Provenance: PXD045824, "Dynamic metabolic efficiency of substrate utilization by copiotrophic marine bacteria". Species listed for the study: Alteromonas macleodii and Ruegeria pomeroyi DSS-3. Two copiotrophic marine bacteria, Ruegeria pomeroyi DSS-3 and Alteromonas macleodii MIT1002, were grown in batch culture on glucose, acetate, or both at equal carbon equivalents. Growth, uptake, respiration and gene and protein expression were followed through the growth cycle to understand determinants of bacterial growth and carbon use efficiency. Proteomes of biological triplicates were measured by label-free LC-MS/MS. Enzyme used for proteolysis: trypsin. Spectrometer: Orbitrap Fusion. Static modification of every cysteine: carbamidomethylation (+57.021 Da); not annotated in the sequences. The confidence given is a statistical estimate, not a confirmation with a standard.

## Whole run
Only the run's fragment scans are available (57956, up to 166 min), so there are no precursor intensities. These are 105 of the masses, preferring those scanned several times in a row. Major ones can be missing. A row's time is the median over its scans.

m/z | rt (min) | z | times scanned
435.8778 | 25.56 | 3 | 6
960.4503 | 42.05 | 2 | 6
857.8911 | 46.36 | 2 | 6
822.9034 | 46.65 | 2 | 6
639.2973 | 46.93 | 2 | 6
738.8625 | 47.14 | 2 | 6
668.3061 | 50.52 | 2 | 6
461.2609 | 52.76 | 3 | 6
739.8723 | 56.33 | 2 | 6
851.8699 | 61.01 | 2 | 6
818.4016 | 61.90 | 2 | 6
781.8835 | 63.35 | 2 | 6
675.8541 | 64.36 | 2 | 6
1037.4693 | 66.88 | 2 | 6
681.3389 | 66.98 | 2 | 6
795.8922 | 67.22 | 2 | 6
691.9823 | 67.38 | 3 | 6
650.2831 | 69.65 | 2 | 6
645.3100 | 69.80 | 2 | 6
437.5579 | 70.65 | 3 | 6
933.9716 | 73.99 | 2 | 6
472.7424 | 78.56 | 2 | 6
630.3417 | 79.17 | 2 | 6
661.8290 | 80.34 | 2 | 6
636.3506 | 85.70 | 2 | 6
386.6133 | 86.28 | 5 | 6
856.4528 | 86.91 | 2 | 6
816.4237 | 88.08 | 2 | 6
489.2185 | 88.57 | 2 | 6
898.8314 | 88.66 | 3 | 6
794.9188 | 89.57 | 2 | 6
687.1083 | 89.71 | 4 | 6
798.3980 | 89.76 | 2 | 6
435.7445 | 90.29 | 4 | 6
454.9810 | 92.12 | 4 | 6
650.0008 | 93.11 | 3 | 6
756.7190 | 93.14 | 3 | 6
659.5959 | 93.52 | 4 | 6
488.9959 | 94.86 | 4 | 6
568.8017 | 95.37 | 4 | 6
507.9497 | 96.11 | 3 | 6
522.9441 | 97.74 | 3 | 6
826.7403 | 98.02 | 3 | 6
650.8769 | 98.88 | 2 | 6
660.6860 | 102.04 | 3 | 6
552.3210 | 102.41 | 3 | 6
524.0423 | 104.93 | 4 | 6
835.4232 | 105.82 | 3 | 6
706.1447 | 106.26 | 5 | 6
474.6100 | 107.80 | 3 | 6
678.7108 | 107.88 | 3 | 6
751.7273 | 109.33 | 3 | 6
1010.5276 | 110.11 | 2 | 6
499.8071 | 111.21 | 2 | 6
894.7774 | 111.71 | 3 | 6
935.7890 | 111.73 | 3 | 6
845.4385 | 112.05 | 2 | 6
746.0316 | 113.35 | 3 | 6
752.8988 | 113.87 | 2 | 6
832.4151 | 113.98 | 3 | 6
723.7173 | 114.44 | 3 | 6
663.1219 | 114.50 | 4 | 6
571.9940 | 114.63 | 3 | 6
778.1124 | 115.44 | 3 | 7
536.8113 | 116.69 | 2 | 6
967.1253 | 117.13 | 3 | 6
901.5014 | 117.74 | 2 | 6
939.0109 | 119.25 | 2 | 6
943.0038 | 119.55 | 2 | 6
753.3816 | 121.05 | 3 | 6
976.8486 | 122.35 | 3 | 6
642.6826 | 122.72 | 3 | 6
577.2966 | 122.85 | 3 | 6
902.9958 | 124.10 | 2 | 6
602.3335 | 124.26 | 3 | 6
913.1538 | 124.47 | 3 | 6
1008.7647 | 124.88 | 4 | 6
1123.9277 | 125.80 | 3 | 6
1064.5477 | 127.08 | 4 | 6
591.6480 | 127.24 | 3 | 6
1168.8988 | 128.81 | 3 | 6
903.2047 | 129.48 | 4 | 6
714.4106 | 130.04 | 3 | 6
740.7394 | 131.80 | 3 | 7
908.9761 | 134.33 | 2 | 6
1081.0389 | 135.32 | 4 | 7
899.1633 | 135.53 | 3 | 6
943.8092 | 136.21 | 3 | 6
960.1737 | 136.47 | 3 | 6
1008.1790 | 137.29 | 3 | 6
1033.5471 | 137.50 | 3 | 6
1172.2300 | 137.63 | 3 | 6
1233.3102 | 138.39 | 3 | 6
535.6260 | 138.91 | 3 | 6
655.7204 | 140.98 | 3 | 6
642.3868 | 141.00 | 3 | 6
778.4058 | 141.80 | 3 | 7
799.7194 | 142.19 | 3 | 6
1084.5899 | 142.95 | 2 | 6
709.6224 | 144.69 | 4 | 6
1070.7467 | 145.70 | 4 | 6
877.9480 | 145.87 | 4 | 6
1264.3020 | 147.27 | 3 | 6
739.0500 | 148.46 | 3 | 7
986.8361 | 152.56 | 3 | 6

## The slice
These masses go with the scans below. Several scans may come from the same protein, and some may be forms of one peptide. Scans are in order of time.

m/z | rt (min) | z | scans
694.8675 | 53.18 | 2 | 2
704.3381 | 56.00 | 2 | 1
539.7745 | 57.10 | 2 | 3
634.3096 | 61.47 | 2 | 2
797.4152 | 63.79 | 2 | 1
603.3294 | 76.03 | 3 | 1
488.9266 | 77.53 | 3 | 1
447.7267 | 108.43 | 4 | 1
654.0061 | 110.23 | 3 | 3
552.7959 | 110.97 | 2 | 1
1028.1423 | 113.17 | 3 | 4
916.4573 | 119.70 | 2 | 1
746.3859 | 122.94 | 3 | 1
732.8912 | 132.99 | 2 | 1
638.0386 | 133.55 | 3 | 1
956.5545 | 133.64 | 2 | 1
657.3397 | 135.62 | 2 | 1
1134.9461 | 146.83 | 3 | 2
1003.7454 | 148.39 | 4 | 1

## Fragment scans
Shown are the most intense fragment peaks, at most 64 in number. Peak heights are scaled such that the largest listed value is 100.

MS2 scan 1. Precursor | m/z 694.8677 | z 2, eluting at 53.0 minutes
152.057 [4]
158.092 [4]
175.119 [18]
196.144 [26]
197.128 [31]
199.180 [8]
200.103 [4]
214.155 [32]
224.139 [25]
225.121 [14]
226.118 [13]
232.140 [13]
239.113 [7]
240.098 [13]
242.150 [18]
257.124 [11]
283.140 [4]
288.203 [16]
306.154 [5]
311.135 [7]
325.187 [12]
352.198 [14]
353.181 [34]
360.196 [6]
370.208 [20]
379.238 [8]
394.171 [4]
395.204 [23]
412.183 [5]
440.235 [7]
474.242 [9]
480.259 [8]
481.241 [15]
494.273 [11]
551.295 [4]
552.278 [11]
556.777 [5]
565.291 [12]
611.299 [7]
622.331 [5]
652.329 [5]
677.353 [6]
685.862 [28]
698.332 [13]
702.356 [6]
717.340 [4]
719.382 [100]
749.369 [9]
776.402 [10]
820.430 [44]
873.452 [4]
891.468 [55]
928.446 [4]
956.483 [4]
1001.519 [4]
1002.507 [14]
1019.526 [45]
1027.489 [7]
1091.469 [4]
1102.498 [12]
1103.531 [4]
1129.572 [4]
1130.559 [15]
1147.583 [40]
Fragment annotation: 175.119: y1 | 232.140: y2 | 395.204: y3 | 494.273: y4 | 622.331: y5 | 719.382: y6 | 360.196: y6++ | 820.430: y7 | 891.468: y8 | 1019.526: y9 | 1147.583: y10 | 242.150: b2 | 370.208: b3 | 158.092: y1-NH3 | 702.356: y6-NH3 | 873.452: y8-H2O | 1001.519: y9-H2O | 1002.507: y9-NH3 | 1129.572: y10-H2O | 1130.559: y10-NH3 | 565.291: y10-H2O++ | 224.139: b2-H2O | 225.121: b2-NH3 | 352.198: b3-H2O | 353.181: b3-NH3 | 480.259: b4-H2O | 481.241: b4-NH3 | 551.295: b5-H2O | 552.278: b5-NH3 | 214.155: a2 | 685.862: precursor-H2O++ | 200.103: int. QA | 226.118: int. PQ | 257.124: int. QQ | 325.187: int. PQV
Likeliest peptide: QLQQATPQVYGR
Confidence: high, 99%
Source protein: Recombinase XerC (SPO3129, Q5LNS4)

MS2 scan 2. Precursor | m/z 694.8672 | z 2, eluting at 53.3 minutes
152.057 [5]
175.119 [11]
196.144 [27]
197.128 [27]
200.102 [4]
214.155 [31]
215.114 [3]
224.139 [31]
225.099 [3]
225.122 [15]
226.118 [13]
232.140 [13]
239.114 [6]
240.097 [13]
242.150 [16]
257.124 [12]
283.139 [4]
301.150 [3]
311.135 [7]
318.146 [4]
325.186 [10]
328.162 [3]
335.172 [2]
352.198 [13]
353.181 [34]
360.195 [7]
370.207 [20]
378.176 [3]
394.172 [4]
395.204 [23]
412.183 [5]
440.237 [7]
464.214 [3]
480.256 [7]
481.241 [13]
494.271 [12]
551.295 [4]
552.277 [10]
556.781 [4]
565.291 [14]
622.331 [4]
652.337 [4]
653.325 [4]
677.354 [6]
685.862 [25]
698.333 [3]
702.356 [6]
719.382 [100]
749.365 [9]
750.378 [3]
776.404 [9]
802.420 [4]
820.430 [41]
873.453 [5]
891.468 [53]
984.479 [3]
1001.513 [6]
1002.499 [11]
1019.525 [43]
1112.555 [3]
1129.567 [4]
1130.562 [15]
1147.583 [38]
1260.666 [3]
Same precursor as scan 1 and at about the same time. The peaks in common include scan 1's y4, y5, y6, y6++, y7, y8, y9 and y10.
Fragment annotation: 175.119: y1 | 232.140: y2 | 395.204: y3 | 494.271: y4 | 622.331: y5 | 719.382: y6 | 360.195: y6++ | 820.430: y7 | 891.468: y8 | 1019.525: y9 | 1147.583: y10 | 1260.666: y11 | 242.150: b2 | 370.207: b3 | 215.114: y2-NH3 | 378.176: y3-NH3 | 702.356: y6-NH3 | 802.420: y7-H2O | 873.453: y8-H2O | 1001.513: y9-H2O | 1002.499: y9-NH3 | 1129.567: y10-H2O | 1130.562: y10-NH3 | 565.291: y10-H2O++ | 224.139: b2-H2O | 225.122: b2-NH3 | 352.198: b3-H2O | 353.181: b3-NH3 | 480.256: b4-H2O | 481.241: b4-NH3 | 551.295: b5-H2O | 552.277: b5-NH3 | 652.337: b6-H2O | 653.325: b6-NH3 | 750.378: b7-NH3 | 214.155: a2 | 685.862: precursor-H2O++ | 200.102: int. QA | 226.118: int. PQ | 257.124: int. QQ | 283.139: int. QAT-H2O | 301.150: int. QAT | 325.186: int. PQV | 328.162: int. QQA
Likeliest peptide: QLQQATPQVYGR
Confidence: high, 99%
Source protein: Recombinase XerC (SPO3129, Q5LNS4)

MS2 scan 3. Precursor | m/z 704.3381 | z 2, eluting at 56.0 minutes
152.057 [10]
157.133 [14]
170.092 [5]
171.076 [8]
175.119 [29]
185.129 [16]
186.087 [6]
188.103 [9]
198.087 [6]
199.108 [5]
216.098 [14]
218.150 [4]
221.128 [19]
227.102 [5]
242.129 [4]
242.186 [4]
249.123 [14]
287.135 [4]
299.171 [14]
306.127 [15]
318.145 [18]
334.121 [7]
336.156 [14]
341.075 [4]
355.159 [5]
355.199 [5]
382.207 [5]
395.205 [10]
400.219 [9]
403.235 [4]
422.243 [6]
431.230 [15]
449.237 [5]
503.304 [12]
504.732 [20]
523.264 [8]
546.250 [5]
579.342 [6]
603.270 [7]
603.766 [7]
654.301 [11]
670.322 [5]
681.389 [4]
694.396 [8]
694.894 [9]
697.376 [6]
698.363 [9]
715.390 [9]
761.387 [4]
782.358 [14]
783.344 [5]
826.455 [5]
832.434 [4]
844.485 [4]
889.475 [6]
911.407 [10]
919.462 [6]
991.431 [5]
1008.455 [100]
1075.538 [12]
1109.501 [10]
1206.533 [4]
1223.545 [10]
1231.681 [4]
Fragment annotation: 175.119: y1 | 395.205: y3 | 523.264: y4 | 654.301: y5 | 782.358: y6 | 911.407: y7 | 1008.455: y8 | 504.732: y8++ | 1109.501: y9 | 1223.545: y10 | 185.129: b2 | 299.171: b3 | 400.219: b4 | 991.431: y8-NH3 | 546.250: y9-H2O++ | 603.270: y10-H2O++ | 603.766: y10-NH3++ | 382.207: b4-H2O | 157.133: a2 | 186.087: int. AN | 188.103: int. NT-CO | 198.087: int. NT-H2O | 199.108: int. TP | 216.098: int. NT | 227.102: int. PE | 287.135: int. ANT | 355.159: int. PEQ
Likeliest peptide: LANTPEQMQGYR
Confidence: high, 99%
Source protein: FAD dependent oxidoreductase/aminomethyl transferase (SPOA0063, Q5LLG4)

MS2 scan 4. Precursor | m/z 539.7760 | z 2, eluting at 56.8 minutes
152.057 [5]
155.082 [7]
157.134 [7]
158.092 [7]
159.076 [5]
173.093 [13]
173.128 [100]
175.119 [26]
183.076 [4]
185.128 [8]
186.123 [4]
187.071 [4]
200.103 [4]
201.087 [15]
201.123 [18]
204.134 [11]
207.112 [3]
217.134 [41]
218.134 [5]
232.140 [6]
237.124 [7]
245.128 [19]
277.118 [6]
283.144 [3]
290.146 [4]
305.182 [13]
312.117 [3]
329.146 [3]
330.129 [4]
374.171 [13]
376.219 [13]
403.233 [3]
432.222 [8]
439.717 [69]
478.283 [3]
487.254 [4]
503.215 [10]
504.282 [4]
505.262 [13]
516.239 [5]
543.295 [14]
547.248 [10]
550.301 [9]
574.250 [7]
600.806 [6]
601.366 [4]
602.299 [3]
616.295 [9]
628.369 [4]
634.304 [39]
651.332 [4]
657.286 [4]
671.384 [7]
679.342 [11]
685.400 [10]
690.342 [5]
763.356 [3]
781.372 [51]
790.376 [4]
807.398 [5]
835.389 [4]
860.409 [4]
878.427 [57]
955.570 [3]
Fragment annotation: 204.134: y2 | 305.182: y3 | 376.219: y4 | 505.262: y5 | 634.304: y6 | 781.372: y7 | 878.427: y8 | 439.717: y8++ | 201.123: b2 | 186.123: y2-H2O | 487.254: y5-H2O | 616.295: y6-H2O | 763.356: y7-H2O | 860.409: y8-H2O | 173.128: a2 | 155.082: int. AT-H2O | 159.076: int. TG | 173.093: int. AT | 183.076: int. EA-H2O | 201.087: int. EA | 217.134: int. PF-CO | 245.128: int. PF | 277.118: int. FE | 312.117: int. EEA-H2O | 330.129: int. EEA | 374.171: int. PFE | 503.215: int. PFEE | 574.250: int. PFEEA
Likeliest peptide: TVPFEEATGK
Confidence: high, 99%
Source protein: Alkylhydroperoxidase AhpD family core domain protein (SPO1255, Q5LU05)

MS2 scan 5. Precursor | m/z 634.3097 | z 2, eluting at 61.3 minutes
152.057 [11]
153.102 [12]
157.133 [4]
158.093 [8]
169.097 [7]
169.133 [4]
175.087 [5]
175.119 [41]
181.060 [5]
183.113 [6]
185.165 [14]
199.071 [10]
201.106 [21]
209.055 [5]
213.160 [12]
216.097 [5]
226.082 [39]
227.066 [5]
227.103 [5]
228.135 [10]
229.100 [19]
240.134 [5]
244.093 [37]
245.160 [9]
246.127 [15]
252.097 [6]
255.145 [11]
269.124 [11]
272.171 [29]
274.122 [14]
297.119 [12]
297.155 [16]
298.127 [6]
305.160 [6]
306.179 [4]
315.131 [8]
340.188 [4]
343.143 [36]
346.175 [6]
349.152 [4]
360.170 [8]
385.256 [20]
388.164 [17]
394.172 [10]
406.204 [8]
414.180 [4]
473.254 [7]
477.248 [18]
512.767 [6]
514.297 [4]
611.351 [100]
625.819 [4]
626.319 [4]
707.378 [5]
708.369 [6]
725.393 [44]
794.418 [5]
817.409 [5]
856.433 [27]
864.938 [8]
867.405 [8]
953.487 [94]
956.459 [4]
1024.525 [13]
Fragment annotation: 175.119: y1 | 272.171: y2 | 385.256: y3 | 514.297: y4 | 611.351: y5 | 306.179: y5++ | 725.393: y6 | 856.433: y7 | 953.487: y8 | 477.248: y8++ | 1024.525: y9 | 512.767: y9++ | 244.093: b2 | 315.131: b3 | 158.093: y1-NH3 | 255.145: y2-NH3 | 707.378: y6-H2O | 708.369: y6-NH3 | 226.082: b2-H2O | 227.066: b2-NH3 | 297.119: b3-H2O | 394.172: b4-H2O | 216.097: a2 | 169.097: int. AP | 201.106: int. PM-CO | 227.103: int. PE | 229.100: int. PM | 340.188: int. PEL | 343.143: int. PMN | 414.180: int. NAPM
Likeliest peptide: ENAPMNPELPR
Confidence: high, 99%
Source protein: 4-diphosphocytidyl-2-C-methyl-D-erythritol kinase (ispE, Q5LX98)

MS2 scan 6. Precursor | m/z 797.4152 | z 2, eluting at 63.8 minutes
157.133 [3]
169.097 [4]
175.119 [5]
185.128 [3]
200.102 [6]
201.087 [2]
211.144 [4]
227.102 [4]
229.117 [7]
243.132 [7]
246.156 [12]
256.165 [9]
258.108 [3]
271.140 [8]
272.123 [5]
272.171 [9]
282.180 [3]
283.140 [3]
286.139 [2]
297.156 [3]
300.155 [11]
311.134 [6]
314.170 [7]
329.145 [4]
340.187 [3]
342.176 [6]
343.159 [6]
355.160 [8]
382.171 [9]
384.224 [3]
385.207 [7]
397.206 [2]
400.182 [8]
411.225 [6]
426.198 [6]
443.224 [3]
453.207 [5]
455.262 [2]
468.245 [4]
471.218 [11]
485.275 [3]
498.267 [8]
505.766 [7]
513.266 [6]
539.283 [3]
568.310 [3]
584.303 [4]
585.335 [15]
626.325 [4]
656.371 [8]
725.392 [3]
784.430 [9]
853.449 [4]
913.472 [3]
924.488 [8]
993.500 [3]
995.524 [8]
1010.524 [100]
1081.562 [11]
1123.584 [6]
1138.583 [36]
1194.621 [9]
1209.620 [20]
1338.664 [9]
Fragment annotation: 175.119: y1 | 246.156: y2 | 585.335: y5 | 656.371: y6 | 784.430: y7 | 913.472: y8 | 1010.524: y9 | 505.766: y9++ | 1081.562: y10 | 1138.583: y11 | 1209.620: y12 | 1338.664: y13 | 256.165: b3 | 385.207: b4 | 513.266: b6 | 584.303: b7 | 568.310: y5-NH3 | 993.500: y9-NH3 | 485.275: a6 | 157.133: int. AI-CO | 169.097: int. AP | 185.128: int. AI | 200.102: int. QA | 201.087: int. EA | 211.144: int. PL | 227.102: int. PE | 243.132: int. IE | 258.108: int. EQ | 282.180: int. APL | 297.156: int. QAP | 311.134: int. EQA-H2O | 314.170: int. AIE | 329.145: int. EQA | 340.187: int. PLE | 355.160: int. PEQ | 411.225: int. APLE | 426.198: int. APEQ
Likeliest peptide: AAIEAGAPEQAPLEAR
Confidence: high, 99%
Source protein: Alkylhydroperoxidase AhpD family core domain protein (SPO1255, Q5LU05)
Probable co-eluting peptide: LDAVAQAAQVQPEPR/2 at m/z 796.92, with 229.117: b2 | 272.171: y2 | 300.155: b3 | 498.267: y4 | 626.325: y5 | 725.392: y6 | 853.449: y7 | 924.488: y8 | 995.524: y9 | 1123.584: y10 | 1194.621: y11

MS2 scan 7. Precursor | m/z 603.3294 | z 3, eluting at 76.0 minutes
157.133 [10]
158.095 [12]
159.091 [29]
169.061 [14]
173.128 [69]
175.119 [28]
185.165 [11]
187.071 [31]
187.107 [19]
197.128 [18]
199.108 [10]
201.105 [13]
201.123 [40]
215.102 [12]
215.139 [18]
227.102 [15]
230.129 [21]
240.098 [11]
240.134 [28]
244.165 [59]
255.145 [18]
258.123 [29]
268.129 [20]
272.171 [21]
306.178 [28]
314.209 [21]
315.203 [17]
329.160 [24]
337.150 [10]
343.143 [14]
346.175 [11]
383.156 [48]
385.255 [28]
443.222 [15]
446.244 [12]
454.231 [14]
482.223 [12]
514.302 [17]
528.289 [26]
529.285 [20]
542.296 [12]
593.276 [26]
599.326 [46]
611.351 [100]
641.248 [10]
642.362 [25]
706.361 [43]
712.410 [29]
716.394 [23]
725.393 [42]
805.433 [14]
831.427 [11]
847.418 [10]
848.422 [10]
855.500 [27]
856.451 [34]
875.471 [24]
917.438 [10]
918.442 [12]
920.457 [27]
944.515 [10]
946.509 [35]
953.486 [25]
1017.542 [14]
Against scan 5, this peptide measures about 540.36 Da heavier. Recurring here: that scan's y1, y2, y3, y4, y5, y5++, y6 and y8. Moved by the same mass: scan 5's b3 to 855.500 (b8 here).
Fragment annotation: 175.119: y1 | 272.171: y2 | 385.255: y3 | 514.302: y4 | 611.351: y5 | 306.178: y5++ | 725.393: y6 | 953.486: y8 | 201.123: b2 | 314.209: b3 | 855.500: b8 | 542.296: b10++ | 599.326: b11++ | 158.095: y1-NH3 | 255.145: y2-NH3 | 173.128: a2 | 343.143: int. PMN | 443.222: int. KENA | 454.231: int. NPEL
Likeliest peptide: SLIVKENAPMNPELPR
Confidence: high, 99%
Source protein: 4-diphosphocytidyl-2-C-methyl-D-erythritol kinase (ispE, Q5LX98)
Probable co-eluting peptide: EGVDVIM(ox)MAPK/2 at m/z 603.30, with 187.071: b2 | 244.165: y2 | 315.203: y3 | 446.244: y4 | 593.276: y5 | 706.361: y6 | 805.433: y7 | 920.457: y8

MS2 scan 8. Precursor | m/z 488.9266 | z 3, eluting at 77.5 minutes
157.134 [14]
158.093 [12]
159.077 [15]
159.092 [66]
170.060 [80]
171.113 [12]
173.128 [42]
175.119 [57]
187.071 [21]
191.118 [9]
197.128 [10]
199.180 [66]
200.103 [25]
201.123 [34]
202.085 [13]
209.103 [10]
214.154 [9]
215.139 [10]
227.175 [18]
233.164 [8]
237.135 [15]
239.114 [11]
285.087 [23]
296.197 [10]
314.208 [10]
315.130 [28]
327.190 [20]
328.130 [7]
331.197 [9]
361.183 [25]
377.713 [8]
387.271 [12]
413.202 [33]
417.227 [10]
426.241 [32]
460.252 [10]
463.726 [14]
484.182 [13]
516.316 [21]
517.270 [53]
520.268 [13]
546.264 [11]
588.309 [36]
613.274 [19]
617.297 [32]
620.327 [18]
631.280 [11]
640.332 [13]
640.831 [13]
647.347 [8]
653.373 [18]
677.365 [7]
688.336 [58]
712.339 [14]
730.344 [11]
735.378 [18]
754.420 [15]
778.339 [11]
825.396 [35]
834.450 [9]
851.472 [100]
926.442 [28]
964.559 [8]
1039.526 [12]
Fragment annotation: 175.119: y1 | 387.271: y3 | 516.316: y4 | 653.373: y5 | 327.190: y5++ | 754.420: y6 | 377.713: y6++ | 851.472: y7 | 426.241: y7++ | 964.559: y8 | 158.093: y1-NH3 | 834.450: y7-NH3 | 484.182: b4-NH3 | 315.130: int. DAQ | 677.365: int. PTHEVL | 159.092: imm. W
Likeliest peptide: WDAQIPTHEVLR
Confidence: high, 99%
Source protein: VWA containing CoxE family protein (SPO2515, Q5LQH5)
Probable co-eluting peptide: LLSILTHAAEQNR/3 at m/z 489.27, with 227.175: b2 | 314.208: b3 | 546.264: y4 | 617.297: y5 | 688.336: y6 | 825.396: y7 | 926.442: y8 | 1039.526: y9

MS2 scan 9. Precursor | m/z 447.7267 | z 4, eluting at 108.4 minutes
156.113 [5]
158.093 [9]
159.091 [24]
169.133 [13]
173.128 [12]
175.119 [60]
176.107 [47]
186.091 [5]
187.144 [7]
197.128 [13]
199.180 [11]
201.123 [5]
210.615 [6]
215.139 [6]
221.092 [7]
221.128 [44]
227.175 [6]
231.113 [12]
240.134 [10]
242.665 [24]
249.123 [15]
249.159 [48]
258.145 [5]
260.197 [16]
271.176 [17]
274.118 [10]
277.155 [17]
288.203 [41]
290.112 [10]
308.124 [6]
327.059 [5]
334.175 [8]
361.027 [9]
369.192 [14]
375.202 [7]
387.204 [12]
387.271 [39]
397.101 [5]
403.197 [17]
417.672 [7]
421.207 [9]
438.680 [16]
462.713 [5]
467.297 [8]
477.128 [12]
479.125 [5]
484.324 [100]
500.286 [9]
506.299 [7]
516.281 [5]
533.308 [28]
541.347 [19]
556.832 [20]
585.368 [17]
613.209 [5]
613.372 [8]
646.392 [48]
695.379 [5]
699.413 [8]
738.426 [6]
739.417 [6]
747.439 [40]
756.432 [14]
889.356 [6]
Fragment annotation: 175.119: y1 | 288.203: y2 | 387.204: y7++ | 215.139: b2 | 158.093: y1-NH3 | 271.176: y2-NH3 | 197.128: b2-H2O | 187.144: a2
Likeliest peptide: LTEAPATMAEADVEALR
Confidence: fairly high, 90%
Source protein: a variant or close relative of Alkylhydroperoxidase AhpD family core domain protein (SPO1255, Q5LU05)

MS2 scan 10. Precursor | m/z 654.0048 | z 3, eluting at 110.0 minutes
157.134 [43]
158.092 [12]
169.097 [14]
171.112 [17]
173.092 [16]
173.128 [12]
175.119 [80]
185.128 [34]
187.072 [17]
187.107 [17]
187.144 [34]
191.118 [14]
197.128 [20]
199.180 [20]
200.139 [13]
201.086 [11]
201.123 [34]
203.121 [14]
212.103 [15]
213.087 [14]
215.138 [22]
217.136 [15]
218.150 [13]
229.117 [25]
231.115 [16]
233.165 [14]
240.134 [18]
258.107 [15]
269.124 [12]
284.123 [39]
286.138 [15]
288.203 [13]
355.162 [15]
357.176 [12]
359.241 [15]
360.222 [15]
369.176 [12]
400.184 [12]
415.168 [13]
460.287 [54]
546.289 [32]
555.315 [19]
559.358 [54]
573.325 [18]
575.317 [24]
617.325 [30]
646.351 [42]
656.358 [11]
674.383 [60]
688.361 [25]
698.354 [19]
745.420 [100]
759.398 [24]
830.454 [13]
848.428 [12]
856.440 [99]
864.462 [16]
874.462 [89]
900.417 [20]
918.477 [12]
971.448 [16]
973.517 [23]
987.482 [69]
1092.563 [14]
Fragment annotation: 175.119: y1 | 288.203: y2 | 359.241: y3 | 460.287: y4 | 559.358: y5 | 674.383: y6 | 745.420: y7 | 874.462: y8 | 573.325: b5 | 856.440: b8 | 987.482: b9 | 158.092: y1-NH3 | 555.315: b5-H2O | 169.097: int. PA | 173.092: int. TA | 173.128: int. VT-CO | 187.072: int. AD | 187.144: int. LT-CO | 197.128: int. LT-H2O | 201.086: int. EA | 201.123: int. VT | 203.121: int. MV-CO | 215.138: int. LT | 229.117: int. VE | 231.115: int. MV | 284.123: int. PAD | 286.138: int. ADV | 415.168: int. PADM
Likeliest peptide: KLTETPADMVEADVTALR
Confidence: high, 99%
Source protein: Alkylhydroperoxidase AhpD family core domain protein (SPO1255, Q5LU05)
Probable co-eluting peptide: ALGDVTVLAAGASAAAAGEAAAK/3 at m/z 652.68, with 185.128: b2 | 218.150: y2 | 357.176: b4 | 360.222: y4 | 546.289: y6 | 617.325: y7 | 656.358: b7 | 688.361: y8 | 759.398: y9

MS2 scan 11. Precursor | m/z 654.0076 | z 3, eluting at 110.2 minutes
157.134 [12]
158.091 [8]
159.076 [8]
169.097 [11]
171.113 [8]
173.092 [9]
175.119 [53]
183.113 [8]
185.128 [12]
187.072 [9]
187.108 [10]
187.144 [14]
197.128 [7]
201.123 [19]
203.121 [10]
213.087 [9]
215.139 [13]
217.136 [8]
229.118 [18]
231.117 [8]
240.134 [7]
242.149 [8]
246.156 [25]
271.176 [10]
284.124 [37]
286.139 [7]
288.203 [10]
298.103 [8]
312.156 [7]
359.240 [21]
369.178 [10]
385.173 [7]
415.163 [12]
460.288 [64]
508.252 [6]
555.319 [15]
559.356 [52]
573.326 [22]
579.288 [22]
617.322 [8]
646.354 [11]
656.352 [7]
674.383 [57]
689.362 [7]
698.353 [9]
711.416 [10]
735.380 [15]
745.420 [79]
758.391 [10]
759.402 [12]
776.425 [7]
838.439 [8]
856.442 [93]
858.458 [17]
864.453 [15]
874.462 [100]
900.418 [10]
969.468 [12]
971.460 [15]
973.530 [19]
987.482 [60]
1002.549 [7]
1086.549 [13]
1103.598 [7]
The same precursor as scan 10 and at about the same time. Shared peaks include scan 10's y1, y2, y3, y4, y5, y6, y7 and y8.
Fragment annotation: 175.119: y1 | 288.203: y2 | 359.240: y3 | 460.288: y4 | 559.356: y5 | 674.383: y6 | 745.420: y7 | 874.462: y8 | 973.530: y9 | 573.326: b5 | 856.442: b8 | 987.482: b9 | 1086.549: b10 | 158.091: y1-NH3 | 271.176: y2-NH3 | 555.319: b5-H2O | 969.468: b9-H2O | 157.134: int. AL-CO | 159.076: int. AD-CO | 169.097: int. PA | 173.092: int. TA | 183.113: int. VT-H2O | 185.128: int. AL | 187.072: int. AD | 187.144: int. LT-CO | 197.128: int. LT-H2O | 201.123: int. VT | 203.121: int. MV-CO | 215.139: int. LT | 229.118: int. VE | 231.117: int. MV | 284.124: int. PAD | 286.139: int. ADV | 385.173: int. TPAD | 415.163: int. PADM
Likeliest peptide: KLTETPADMVEADVTALR
Confidence: high, 99%
Source protein: Alkylhydroperoxidase AhpD family core domain protein (SPO1255, Q5LU05)

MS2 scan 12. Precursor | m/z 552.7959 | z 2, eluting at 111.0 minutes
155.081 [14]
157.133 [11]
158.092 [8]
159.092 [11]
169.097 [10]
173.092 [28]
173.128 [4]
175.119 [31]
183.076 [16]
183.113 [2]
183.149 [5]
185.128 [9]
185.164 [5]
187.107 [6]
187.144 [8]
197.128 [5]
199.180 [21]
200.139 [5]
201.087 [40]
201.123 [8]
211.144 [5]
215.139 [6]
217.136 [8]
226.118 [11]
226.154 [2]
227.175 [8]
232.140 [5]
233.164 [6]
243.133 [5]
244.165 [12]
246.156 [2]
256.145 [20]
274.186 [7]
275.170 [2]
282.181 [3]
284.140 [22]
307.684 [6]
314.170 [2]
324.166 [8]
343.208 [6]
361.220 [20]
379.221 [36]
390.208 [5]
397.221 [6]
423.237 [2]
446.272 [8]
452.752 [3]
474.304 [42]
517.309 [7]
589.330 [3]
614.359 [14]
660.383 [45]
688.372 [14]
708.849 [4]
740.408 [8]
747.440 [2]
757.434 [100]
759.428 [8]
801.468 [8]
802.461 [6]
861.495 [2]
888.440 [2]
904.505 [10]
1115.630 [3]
Fragment annotation: 175.119: y1 | 274.186: y2 | 361.220: y3 | 474.304: y4 | 660.383: y5 | 757.434: y6 | 379.221: y6++ | 904.505: y7 | 452.752: y7++ | 201.087: b2 | 158.092: y1-NH3 | 343.208: y3-H2O | 740.408: y6-NH3 | 183.076: b2-H2O | 173.092: a2 | 169.097: int. SV-H2O | 173.128: int. LS-CO | 183.113: int. LS-H2O | 187.107: int. SV | 201.123: int. LS | 256.145: int. PW-CO | 284.140: int. PW | 397.221: int. PWL | 159.092: imm. W
Likeliest peptide: EAFPWLSVR
Confidence: high, 99%
Source protein: FAD dependent oxidoreductase/aminomethyl transferase (SPOA0063, Q5LLG4)

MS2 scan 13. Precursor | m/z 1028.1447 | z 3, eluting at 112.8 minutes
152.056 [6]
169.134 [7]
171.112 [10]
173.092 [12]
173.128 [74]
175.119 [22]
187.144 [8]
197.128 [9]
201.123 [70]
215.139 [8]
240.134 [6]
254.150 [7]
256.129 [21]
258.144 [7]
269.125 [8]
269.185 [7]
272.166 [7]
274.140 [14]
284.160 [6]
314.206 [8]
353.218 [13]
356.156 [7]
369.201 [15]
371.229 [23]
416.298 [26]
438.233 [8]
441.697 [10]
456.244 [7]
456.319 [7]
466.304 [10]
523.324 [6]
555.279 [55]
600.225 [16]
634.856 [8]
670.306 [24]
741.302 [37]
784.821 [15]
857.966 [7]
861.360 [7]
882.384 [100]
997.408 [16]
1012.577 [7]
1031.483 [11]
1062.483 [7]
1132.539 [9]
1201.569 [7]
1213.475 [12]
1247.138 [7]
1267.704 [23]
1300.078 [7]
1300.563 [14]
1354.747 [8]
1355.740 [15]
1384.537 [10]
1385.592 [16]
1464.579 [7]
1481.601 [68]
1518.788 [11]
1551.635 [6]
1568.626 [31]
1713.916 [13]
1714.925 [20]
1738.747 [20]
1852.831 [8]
Fragment annotation: 175.119: y1 | 369.201: y3 | 555.279: y4 | 670.306: y5 | 882.384: y7 | 441.697: y7++ | 997.408: y8 | 1213.475: y10 | 1384.537: y12 | 1481.601: y13 | 741.302: y13++ | 1568.626: y14 | 784.821: y14++ | 1738.747: y16 | 1300.078: y25++ | 201.123: b2 | 314.206: b3 | 371.229: b4 | 1132.539: b12 | 1464.579: y13-NH3 | 861.360: y16-NH3++ | 353.218: b4-H2O | 466.304: b5-H2O | 523.324: b6-H2O | 173.128: a2 | 171.112: int. LG | 173.092: int. TA | 240.134: int. GLS-H2O | 258.144: int. GLS | 269.125: int. PGN | 356.156: int. SPGN | 600.225: int. PGNSED
Likeliest peptide: TVLGLGCSTAGDVLGLSPGNSEDPDDWGHR
Confidence: high, 99%
Source protein: Alkylhydroperoxidase AhpD family core domain protein (SPO1255, Q5LU05)

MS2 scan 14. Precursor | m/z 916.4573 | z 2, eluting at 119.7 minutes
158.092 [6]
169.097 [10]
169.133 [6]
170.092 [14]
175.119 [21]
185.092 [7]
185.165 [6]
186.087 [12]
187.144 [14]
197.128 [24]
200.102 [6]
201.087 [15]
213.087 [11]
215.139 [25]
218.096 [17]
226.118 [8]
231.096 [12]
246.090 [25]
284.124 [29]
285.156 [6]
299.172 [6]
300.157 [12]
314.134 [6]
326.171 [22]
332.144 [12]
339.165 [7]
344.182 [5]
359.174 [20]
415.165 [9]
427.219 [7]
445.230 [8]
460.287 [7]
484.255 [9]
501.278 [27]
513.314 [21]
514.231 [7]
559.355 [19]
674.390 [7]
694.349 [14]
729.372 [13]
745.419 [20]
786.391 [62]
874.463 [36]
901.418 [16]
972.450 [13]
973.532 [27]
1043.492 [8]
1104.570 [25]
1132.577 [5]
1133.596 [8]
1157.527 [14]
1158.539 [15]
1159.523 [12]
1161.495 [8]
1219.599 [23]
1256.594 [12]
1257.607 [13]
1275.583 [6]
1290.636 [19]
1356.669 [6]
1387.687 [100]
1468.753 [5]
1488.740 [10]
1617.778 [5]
Relative to scan 10, this peptide measures about 128.09 Da lighter. Recurring here: that scan's y1, y4, y5, y6, y7 and y8. Shifted by that mass: scan 10's b5 to 445.230 (b4 here).
Fragment annotation: 175.119: y1 | 460.287: y4 | 559.355: y5 | 674.390: y6 | 745.419: y7 | 874.463: y8 | 973.532: y9 | 1104.570: y10 | 1219.599: y11 | 1290.636: y12 | 1387.687: y13 | 694.349: y13++ | 1488.740: y14 | 1617.778: y15 | 215.139: b2 | 344.182: b3 | 445.230: b4 | 1158.539: b11 | 158.092: y1-NH3 | 197.128: b2-H2O | 326.171: b3-H2O | 427.219: b4-H2O | 187.144: a2 | 169.097: int. PA | 201.087: int. EA | 213.087: int. TE-H2O | 231.096: int. TE | 284.124: int. PAD | 300.157: int. VEA | 314.134: int. TET-H2O | 332.144: int. TET | 415.165: int. PADM | 514.231: int. PADMV
Likeliest peptide: LTETPADMVEADVTALR
Confidence: high, 99%
Source protein: Alkylhydroperoxidase AhpD family core domain protein (SPO1255, Q5LU05)

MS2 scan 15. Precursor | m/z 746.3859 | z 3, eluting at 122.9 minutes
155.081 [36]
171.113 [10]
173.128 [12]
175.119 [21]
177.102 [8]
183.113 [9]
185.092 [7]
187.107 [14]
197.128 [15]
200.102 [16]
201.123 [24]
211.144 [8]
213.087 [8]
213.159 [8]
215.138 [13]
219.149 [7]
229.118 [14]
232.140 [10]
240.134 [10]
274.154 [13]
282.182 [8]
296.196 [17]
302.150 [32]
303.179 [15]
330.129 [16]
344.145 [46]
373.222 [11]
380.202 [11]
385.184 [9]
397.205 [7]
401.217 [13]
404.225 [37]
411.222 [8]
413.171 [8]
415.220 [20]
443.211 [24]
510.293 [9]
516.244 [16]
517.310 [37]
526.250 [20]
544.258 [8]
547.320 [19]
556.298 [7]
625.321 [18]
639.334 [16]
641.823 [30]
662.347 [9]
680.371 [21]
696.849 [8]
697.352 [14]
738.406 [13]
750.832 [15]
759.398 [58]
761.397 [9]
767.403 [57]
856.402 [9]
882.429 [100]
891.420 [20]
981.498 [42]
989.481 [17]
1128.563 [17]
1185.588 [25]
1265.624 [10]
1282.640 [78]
Fragment annotation: 175.119: y1 | 232.140: y2 | 303.179: y3 | 404.225: y4 | 517.310: y5 | 680.371: y6 | 767.403: y7 | 882.429: y8 | 981.498: y9 | 1128.563: y10 | 1185.588: y11 | 1282.640: y12 | 641.823: y12++ | 229.118: b2 | 344.145: b3 | 443.211: b4 | 556.298: b5 | 1265.624: y12-NH3 | 696.849: y13-H2O++ | 639.334: b6-H2O | 738.406: b7-H2O | 201.123: a2 | 415.220: a4 | 155.081: int. PG | 171.113: int. VA | 197.128: int. LT-H2O | 200.102: int. AQ | 213.159: int. VL | 215.138: int. LT | 302.150: int. PGF | 330.129: int. DDV | 401.217: int. PGFV | 516.244: int. PGFVD
Likeliest peptide: LDDVLTVAQPGFVDSYLTAGR
Confidence: high, 99%
Source protein: Recombinase XerC (SPO3129, Q5LNS4)

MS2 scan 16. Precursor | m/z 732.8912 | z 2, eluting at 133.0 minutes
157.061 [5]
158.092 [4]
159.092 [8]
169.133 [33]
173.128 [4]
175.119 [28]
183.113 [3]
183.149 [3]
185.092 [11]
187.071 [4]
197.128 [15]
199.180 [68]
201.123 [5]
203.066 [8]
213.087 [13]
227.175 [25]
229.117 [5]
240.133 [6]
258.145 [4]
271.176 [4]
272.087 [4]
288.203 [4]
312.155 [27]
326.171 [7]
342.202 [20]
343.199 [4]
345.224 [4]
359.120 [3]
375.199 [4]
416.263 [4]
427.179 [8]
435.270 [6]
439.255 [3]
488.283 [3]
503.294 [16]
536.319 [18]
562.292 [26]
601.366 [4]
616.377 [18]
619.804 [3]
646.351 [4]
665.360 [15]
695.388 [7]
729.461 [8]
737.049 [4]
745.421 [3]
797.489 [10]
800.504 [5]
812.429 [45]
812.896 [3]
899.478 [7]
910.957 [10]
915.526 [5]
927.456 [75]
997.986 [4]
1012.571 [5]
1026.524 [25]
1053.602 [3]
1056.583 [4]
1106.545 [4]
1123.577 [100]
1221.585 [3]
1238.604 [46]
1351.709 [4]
Fragment annotation: 175.119: y1 | 288.203: y2 | 435.270: y3 | 536.319: y4 | 665.360: y5 | 812.429: y6 | 927.456: y7 | 1026.524: y8 | 1123.577: y9 | 562.292: y9++ | 1238.604: y10 | 619.804: y10++ | 227.175: b2 | 342.202: b3 | 439.255: b4 | 158.092: y1-NH3 | 271.176: y2-NH3 | 1106.545: y9-NH3 | 1221.585: y10-NH3 | 199.180: a2 | 169.133: int. PV-CO | 185.092: int. DP-CO | 197.128: int. PV | 201.123: int. LD-CO | 213.087: int. DP | 229.117: int. LD | 312.155: int. DPV | 326.171: int. LDP | 427.179: int. DPVD
Likeliest peptide: LLDPVDFETFLR
Confidence: high, 99%
Source protein: Recombinase XerC (SPO3129, Q5LNS4)

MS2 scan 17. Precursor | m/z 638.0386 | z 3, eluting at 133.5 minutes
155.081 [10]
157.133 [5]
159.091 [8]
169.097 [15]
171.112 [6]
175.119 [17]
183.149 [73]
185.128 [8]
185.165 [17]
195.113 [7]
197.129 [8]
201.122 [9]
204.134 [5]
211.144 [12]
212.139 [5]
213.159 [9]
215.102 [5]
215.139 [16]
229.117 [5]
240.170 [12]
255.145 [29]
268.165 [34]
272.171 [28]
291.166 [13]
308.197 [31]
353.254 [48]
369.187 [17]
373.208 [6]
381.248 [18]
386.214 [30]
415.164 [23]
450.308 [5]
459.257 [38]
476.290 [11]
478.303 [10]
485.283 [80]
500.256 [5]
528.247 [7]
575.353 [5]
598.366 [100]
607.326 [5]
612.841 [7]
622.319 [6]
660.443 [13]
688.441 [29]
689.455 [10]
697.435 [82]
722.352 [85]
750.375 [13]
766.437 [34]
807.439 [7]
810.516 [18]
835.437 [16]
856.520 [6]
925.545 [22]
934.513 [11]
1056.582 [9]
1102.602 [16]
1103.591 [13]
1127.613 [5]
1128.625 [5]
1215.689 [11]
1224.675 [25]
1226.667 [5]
Fragment annotation: 175.119: y1 | 272.171: y2 | 386.214: y3 | 485.283: y4 | 598.366: y5 | 697.435: y6 | 810.516: y7 | 925.545: y8 | 1056.582: y9 | 1127.613: y10 | 1224.675: y11 | 612.841: y11++ | 766.437: y14++ | 171.112: b2 | 268.165: b3 | 381.248: b4 | 478.303: b5 | 575.353: b6 | 688.441: b7 | 856.520: b9 | 1102.602: b11 | 1215.689: b12 | 255.145: y2-NH3 | 369.187: y3-NH3 | 240.170: a3 | 353.254: a4 | 450.308: a5 | 660.443: a7 | 155.081: int. GP | 169.097: int. PA | 183.149: int. PI-CO | 185.165: int. IV-CO | 195.113: int. PP | 201.122: int. DI-CO | 211.144: int. PI | 213.159: int. IV | 229.117: int. DI | 308.197: int. PIP | 415.164: int. PAMD | 476.290: int. PPLPA | 528.247: int. PAMDI | 607.326: int. PPLPAM | 1128.625: y10 isotope
Likeliest peptide: LGPIPPLPAMDIVLVNPR
Confidence: high, 99%
Source protein: 4-diphosphocytidyl-2-C-methyl-D-erythritol kinase (ispE, Q5LX98)

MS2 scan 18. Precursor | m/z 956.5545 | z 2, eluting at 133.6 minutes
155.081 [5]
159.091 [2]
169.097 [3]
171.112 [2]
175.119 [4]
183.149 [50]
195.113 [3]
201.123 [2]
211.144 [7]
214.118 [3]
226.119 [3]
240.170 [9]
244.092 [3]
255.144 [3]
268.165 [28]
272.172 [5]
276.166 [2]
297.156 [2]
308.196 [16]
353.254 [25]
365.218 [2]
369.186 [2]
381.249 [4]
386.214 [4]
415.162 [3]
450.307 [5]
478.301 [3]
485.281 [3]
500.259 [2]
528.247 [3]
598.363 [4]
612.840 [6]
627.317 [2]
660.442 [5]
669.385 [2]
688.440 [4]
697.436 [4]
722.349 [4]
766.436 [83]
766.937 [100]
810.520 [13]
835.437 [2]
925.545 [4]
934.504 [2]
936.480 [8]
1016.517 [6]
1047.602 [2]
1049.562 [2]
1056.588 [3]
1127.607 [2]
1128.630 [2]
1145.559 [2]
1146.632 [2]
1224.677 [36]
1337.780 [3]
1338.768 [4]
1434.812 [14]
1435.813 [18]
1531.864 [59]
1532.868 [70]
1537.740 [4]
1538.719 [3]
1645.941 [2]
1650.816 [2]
Same neutral mass as scan 17, at another charge and at about the same time. Shared peaks include that scan's y5, y6, y7, y8, y9, y11, y11++ and y14++.
Fragment annotation: 175.119: y1 | 272.172: y2 | 386.214: y3 | 485.281: y4 | 598.363: y5 | 697.436: y6 | 810.520: y7 | 925.545: y8 | 1056.588: y9 | 1224.677: y11 | 612.840: y11++ | 669.385: y12++ | 1434.812: y13 | 1531.864: y14 | 766.436: y14++ | 171.112: b2 | 268.165: b3 | 381.249: b4 | 478.301: b5 | 688.440: b7 | 255.144: y2-NH3 | 369.186: y3-NH3 | 240.170: a3 | 353.254: a4 | 450.307: a5 | 660.442: a7 | 155.081: int. GP | 169.097: int. PA | 183.149: int. PI-CO | 195.113: int. PP | 211.144: int. PI | 214.118: int. VN | 308.196: int. PIP | 365.218: int. GPIP | 415.162: int. PAMD | 528.247: int. PAMDI | 627.317: int. PAMDIV | 766.937: y14++ isotope | 1435.813: y13 isotope | 1532.868: y14 isotope
Likeliest peptide: LGPIPPLPAMDIVLVNPR
Confidence: high, 99%
Source protein: 4-diphosphocytidyl-2-C-methyl-D-erythritol kinase (ispE, Q5LX98)

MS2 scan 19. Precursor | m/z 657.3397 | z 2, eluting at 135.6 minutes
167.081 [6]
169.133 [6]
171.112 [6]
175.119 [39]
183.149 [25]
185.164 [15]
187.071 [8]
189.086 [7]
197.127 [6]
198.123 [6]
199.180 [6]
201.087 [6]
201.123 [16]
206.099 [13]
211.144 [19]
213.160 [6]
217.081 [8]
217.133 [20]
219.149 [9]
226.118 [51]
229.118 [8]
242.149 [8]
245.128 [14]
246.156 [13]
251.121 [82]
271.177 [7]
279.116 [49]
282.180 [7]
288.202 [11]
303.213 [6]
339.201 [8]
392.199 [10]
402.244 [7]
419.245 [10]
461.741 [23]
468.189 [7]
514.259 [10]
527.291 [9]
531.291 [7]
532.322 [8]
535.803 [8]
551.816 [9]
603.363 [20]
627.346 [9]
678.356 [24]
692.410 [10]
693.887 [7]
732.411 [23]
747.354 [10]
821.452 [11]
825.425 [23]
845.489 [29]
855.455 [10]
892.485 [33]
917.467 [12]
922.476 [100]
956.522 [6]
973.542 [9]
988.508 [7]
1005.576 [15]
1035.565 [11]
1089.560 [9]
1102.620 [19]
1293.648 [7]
Fragment annotation: 175.119: y1 | 288.202: y2 | 402.244: y3 | 531.291: y4 | 678.356: y5 | 825.425: y6 | 922.476: y7 | 461.741: y7++ | 1035.565: y8 | 279.116: b2 | 392.199: b3 | 271.177: y2-NH3 | 514.259: y4-NH3 | 251.121: a2 | 183.149: int. LP-CO | 211.144: int. LP | 217.133: int. PF-CO | 245.128: int. PF
Likeliest peptide: MFLPFFENLR
Confidence: high, 99%
Source protein: VWA containing CoxE family protein (SPO2515, Q5LQH5)

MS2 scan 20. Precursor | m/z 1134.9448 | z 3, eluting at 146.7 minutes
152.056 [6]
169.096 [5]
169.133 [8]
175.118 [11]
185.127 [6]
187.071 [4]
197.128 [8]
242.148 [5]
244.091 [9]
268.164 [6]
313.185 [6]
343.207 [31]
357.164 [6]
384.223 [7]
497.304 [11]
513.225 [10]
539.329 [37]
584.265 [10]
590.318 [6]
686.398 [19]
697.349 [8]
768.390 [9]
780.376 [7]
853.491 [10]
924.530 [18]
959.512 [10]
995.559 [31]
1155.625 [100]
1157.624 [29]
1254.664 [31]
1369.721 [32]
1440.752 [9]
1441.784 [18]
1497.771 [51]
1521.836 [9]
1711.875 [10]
Fragment annotation: 175.118: y1 | 343.207: y3 | 539.329: y5 | 686.398: y6 | 959.512: y8 | 1155.625: y10 | 1369.721: y12 | 1440.752: y13 | 1497.771: y14 | 185.127: b2 | 384.223: b4 | 497.304: b5 | 853.491: b8 | 924.530: b9 | 995.559: b10 | 169.096: int. AP | 169.133: int. VP-CO | 187.071: int. AD | 197.128: int. VP | 242.148: int. QL | 244.091: int. GAD | 268.164: int. VPA | 313.185: int. LAQ | 513.225: int. PSAEQ | 584.265: int. PSAEQA
Likeliest peptide: ALAQLWGLAAPSAEQALTLGADVPVCLFPVPAR
Confidence: fairly high, 90%
Source protein: 4-diphosphocytidyl-2-C-methyl-D-erythritol kinase (ispE, Q5LX98)

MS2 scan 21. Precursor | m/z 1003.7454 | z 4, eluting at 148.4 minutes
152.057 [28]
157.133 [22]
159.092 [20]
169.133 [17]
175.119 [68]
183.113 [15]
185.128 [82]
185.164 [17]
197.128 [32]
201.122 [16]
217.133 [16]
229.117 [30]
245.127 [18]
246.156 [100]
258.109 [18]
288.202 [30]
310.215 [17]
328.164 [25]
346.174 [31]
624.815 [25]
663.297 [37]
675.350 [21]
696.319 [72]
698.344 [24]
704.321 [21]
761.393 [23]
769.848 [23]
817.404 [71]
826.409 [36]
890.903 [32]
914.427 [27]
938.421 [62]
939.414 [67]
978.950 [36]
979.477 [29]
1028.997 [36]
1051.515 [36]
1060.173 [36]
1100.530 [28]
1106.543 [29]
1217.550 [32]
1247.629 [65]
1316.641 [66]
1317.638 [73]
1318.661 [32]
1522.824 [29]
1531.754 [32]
Fragment annotation: no ion series assigned
Likeliest peptide: no peptide assigned

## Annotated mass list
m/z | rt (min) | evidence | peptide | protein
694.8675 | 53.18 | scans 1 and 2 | QLQQATPQVYGR | Recombinase XerC (Q5LNS4)
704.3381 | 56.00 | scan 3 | LANTPEQMQGYR | FAD dependent oxidoreductase/aminomethyl transferase (Q5LLG4)
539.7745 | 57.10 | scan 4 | TVPFEEATGK | Alkylhydroperoxidase AhpD family core domain protein (Q5LU05)
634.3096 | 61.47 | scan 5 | ENAPMNPELPR | ispE
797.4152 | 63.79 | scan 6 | AAIEAGAPEQAPLEAR | Alkylhydroperoxidase AhpD family core domain protein (Q5LU05)
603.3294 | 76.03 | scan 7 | SLIVKENAPMNPELPR | ispE
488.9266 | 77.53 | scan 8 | WDAQIPTHEVLR | VWA containing CoxE family protein (Q5LQH5)
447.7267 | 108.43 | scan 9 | LTEAPATMAEADVEALR | a variant or close relative of Alkylhydroperoxidase AhpD family core domain protein (Q5LU05)
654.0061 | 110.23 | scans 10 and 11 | KLTETPADMVEADVTALR | Alkylhydroperoxidase AhpD family core domain protein (Q5LU05)
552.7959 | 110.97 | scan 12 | EAFPWLSVR | FAD dependent oxidoreductase/aminomethyl transferase (Q5LLG4)
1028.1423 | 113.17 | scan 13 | TVLGLGCSTAGDVLGLSPGNSEDPDDWGHR | Alkylhydroperoxidase AhpD family core domain protein (Q5LU05)
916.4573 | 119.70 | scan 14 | LTETPADMVEADVTALR | Alkylhydroperoxidase AhpD family core domain protein (Q5LU05)
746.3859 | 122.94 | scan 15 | LDDVLTVAQPGFVDSYLTAGR | Recombinase XerC (Q5LNS4)
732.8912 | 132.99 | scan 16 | LLDPVDFETFLR | Recombinase XerC (Q5LNS4)
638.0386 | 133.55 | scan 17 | LGPIPPLPAMDIVLVNPR | ispE
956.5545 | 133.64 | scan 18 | LGPIPPLPAMDIVLVNPR | ispE
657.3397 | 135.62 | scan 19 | MFLPFFENLR | VWA containing CoxE family protein (Q5LQH5)
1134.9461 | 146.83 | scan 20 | ALAQLWGLAAPSAEQALTLGADVPVCLFPVPAR | ispE
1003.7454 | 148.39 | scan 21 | not assigned | -

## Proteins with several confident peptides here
- Scans 1, 2, 15 and 16: 3 peptides of Recombinase XerC (SPO3129, Q5LNS4). These scans cover residues 90-101, 134-154 and 165-176 of its 235 residues.
- Scans 3 and 12: 2 peptides of FAD dependent oxidoreductase/aminomethyl transferase (SPOA0063, Q5LLG4). These scans cover residues 93-104 and 607-615 of its 811 residues.
- Scans 4, 6, 9, 10, 11, 13 and 14: 6 peptides of Alkylhydroperoxidase AhpD family core domain protein (SPO1255, Q5LU05) or of its close relatives.
- Scans 5, 7, 17, 18 and 20: 4 peptides of 4-diphosphocytidyl-2-C-methyl-D-erythritol kinase (ispE, Q5LX98). These scans cover residues 109-141, 149-166 and 177-192 of its 279 residues.
- Scans 8 and 19: 2 peptides of VWA containing CoxE family protein (SPO2515, Q5LQH5). These scans cover residues 1-10 and 288-299 of its 394 residues.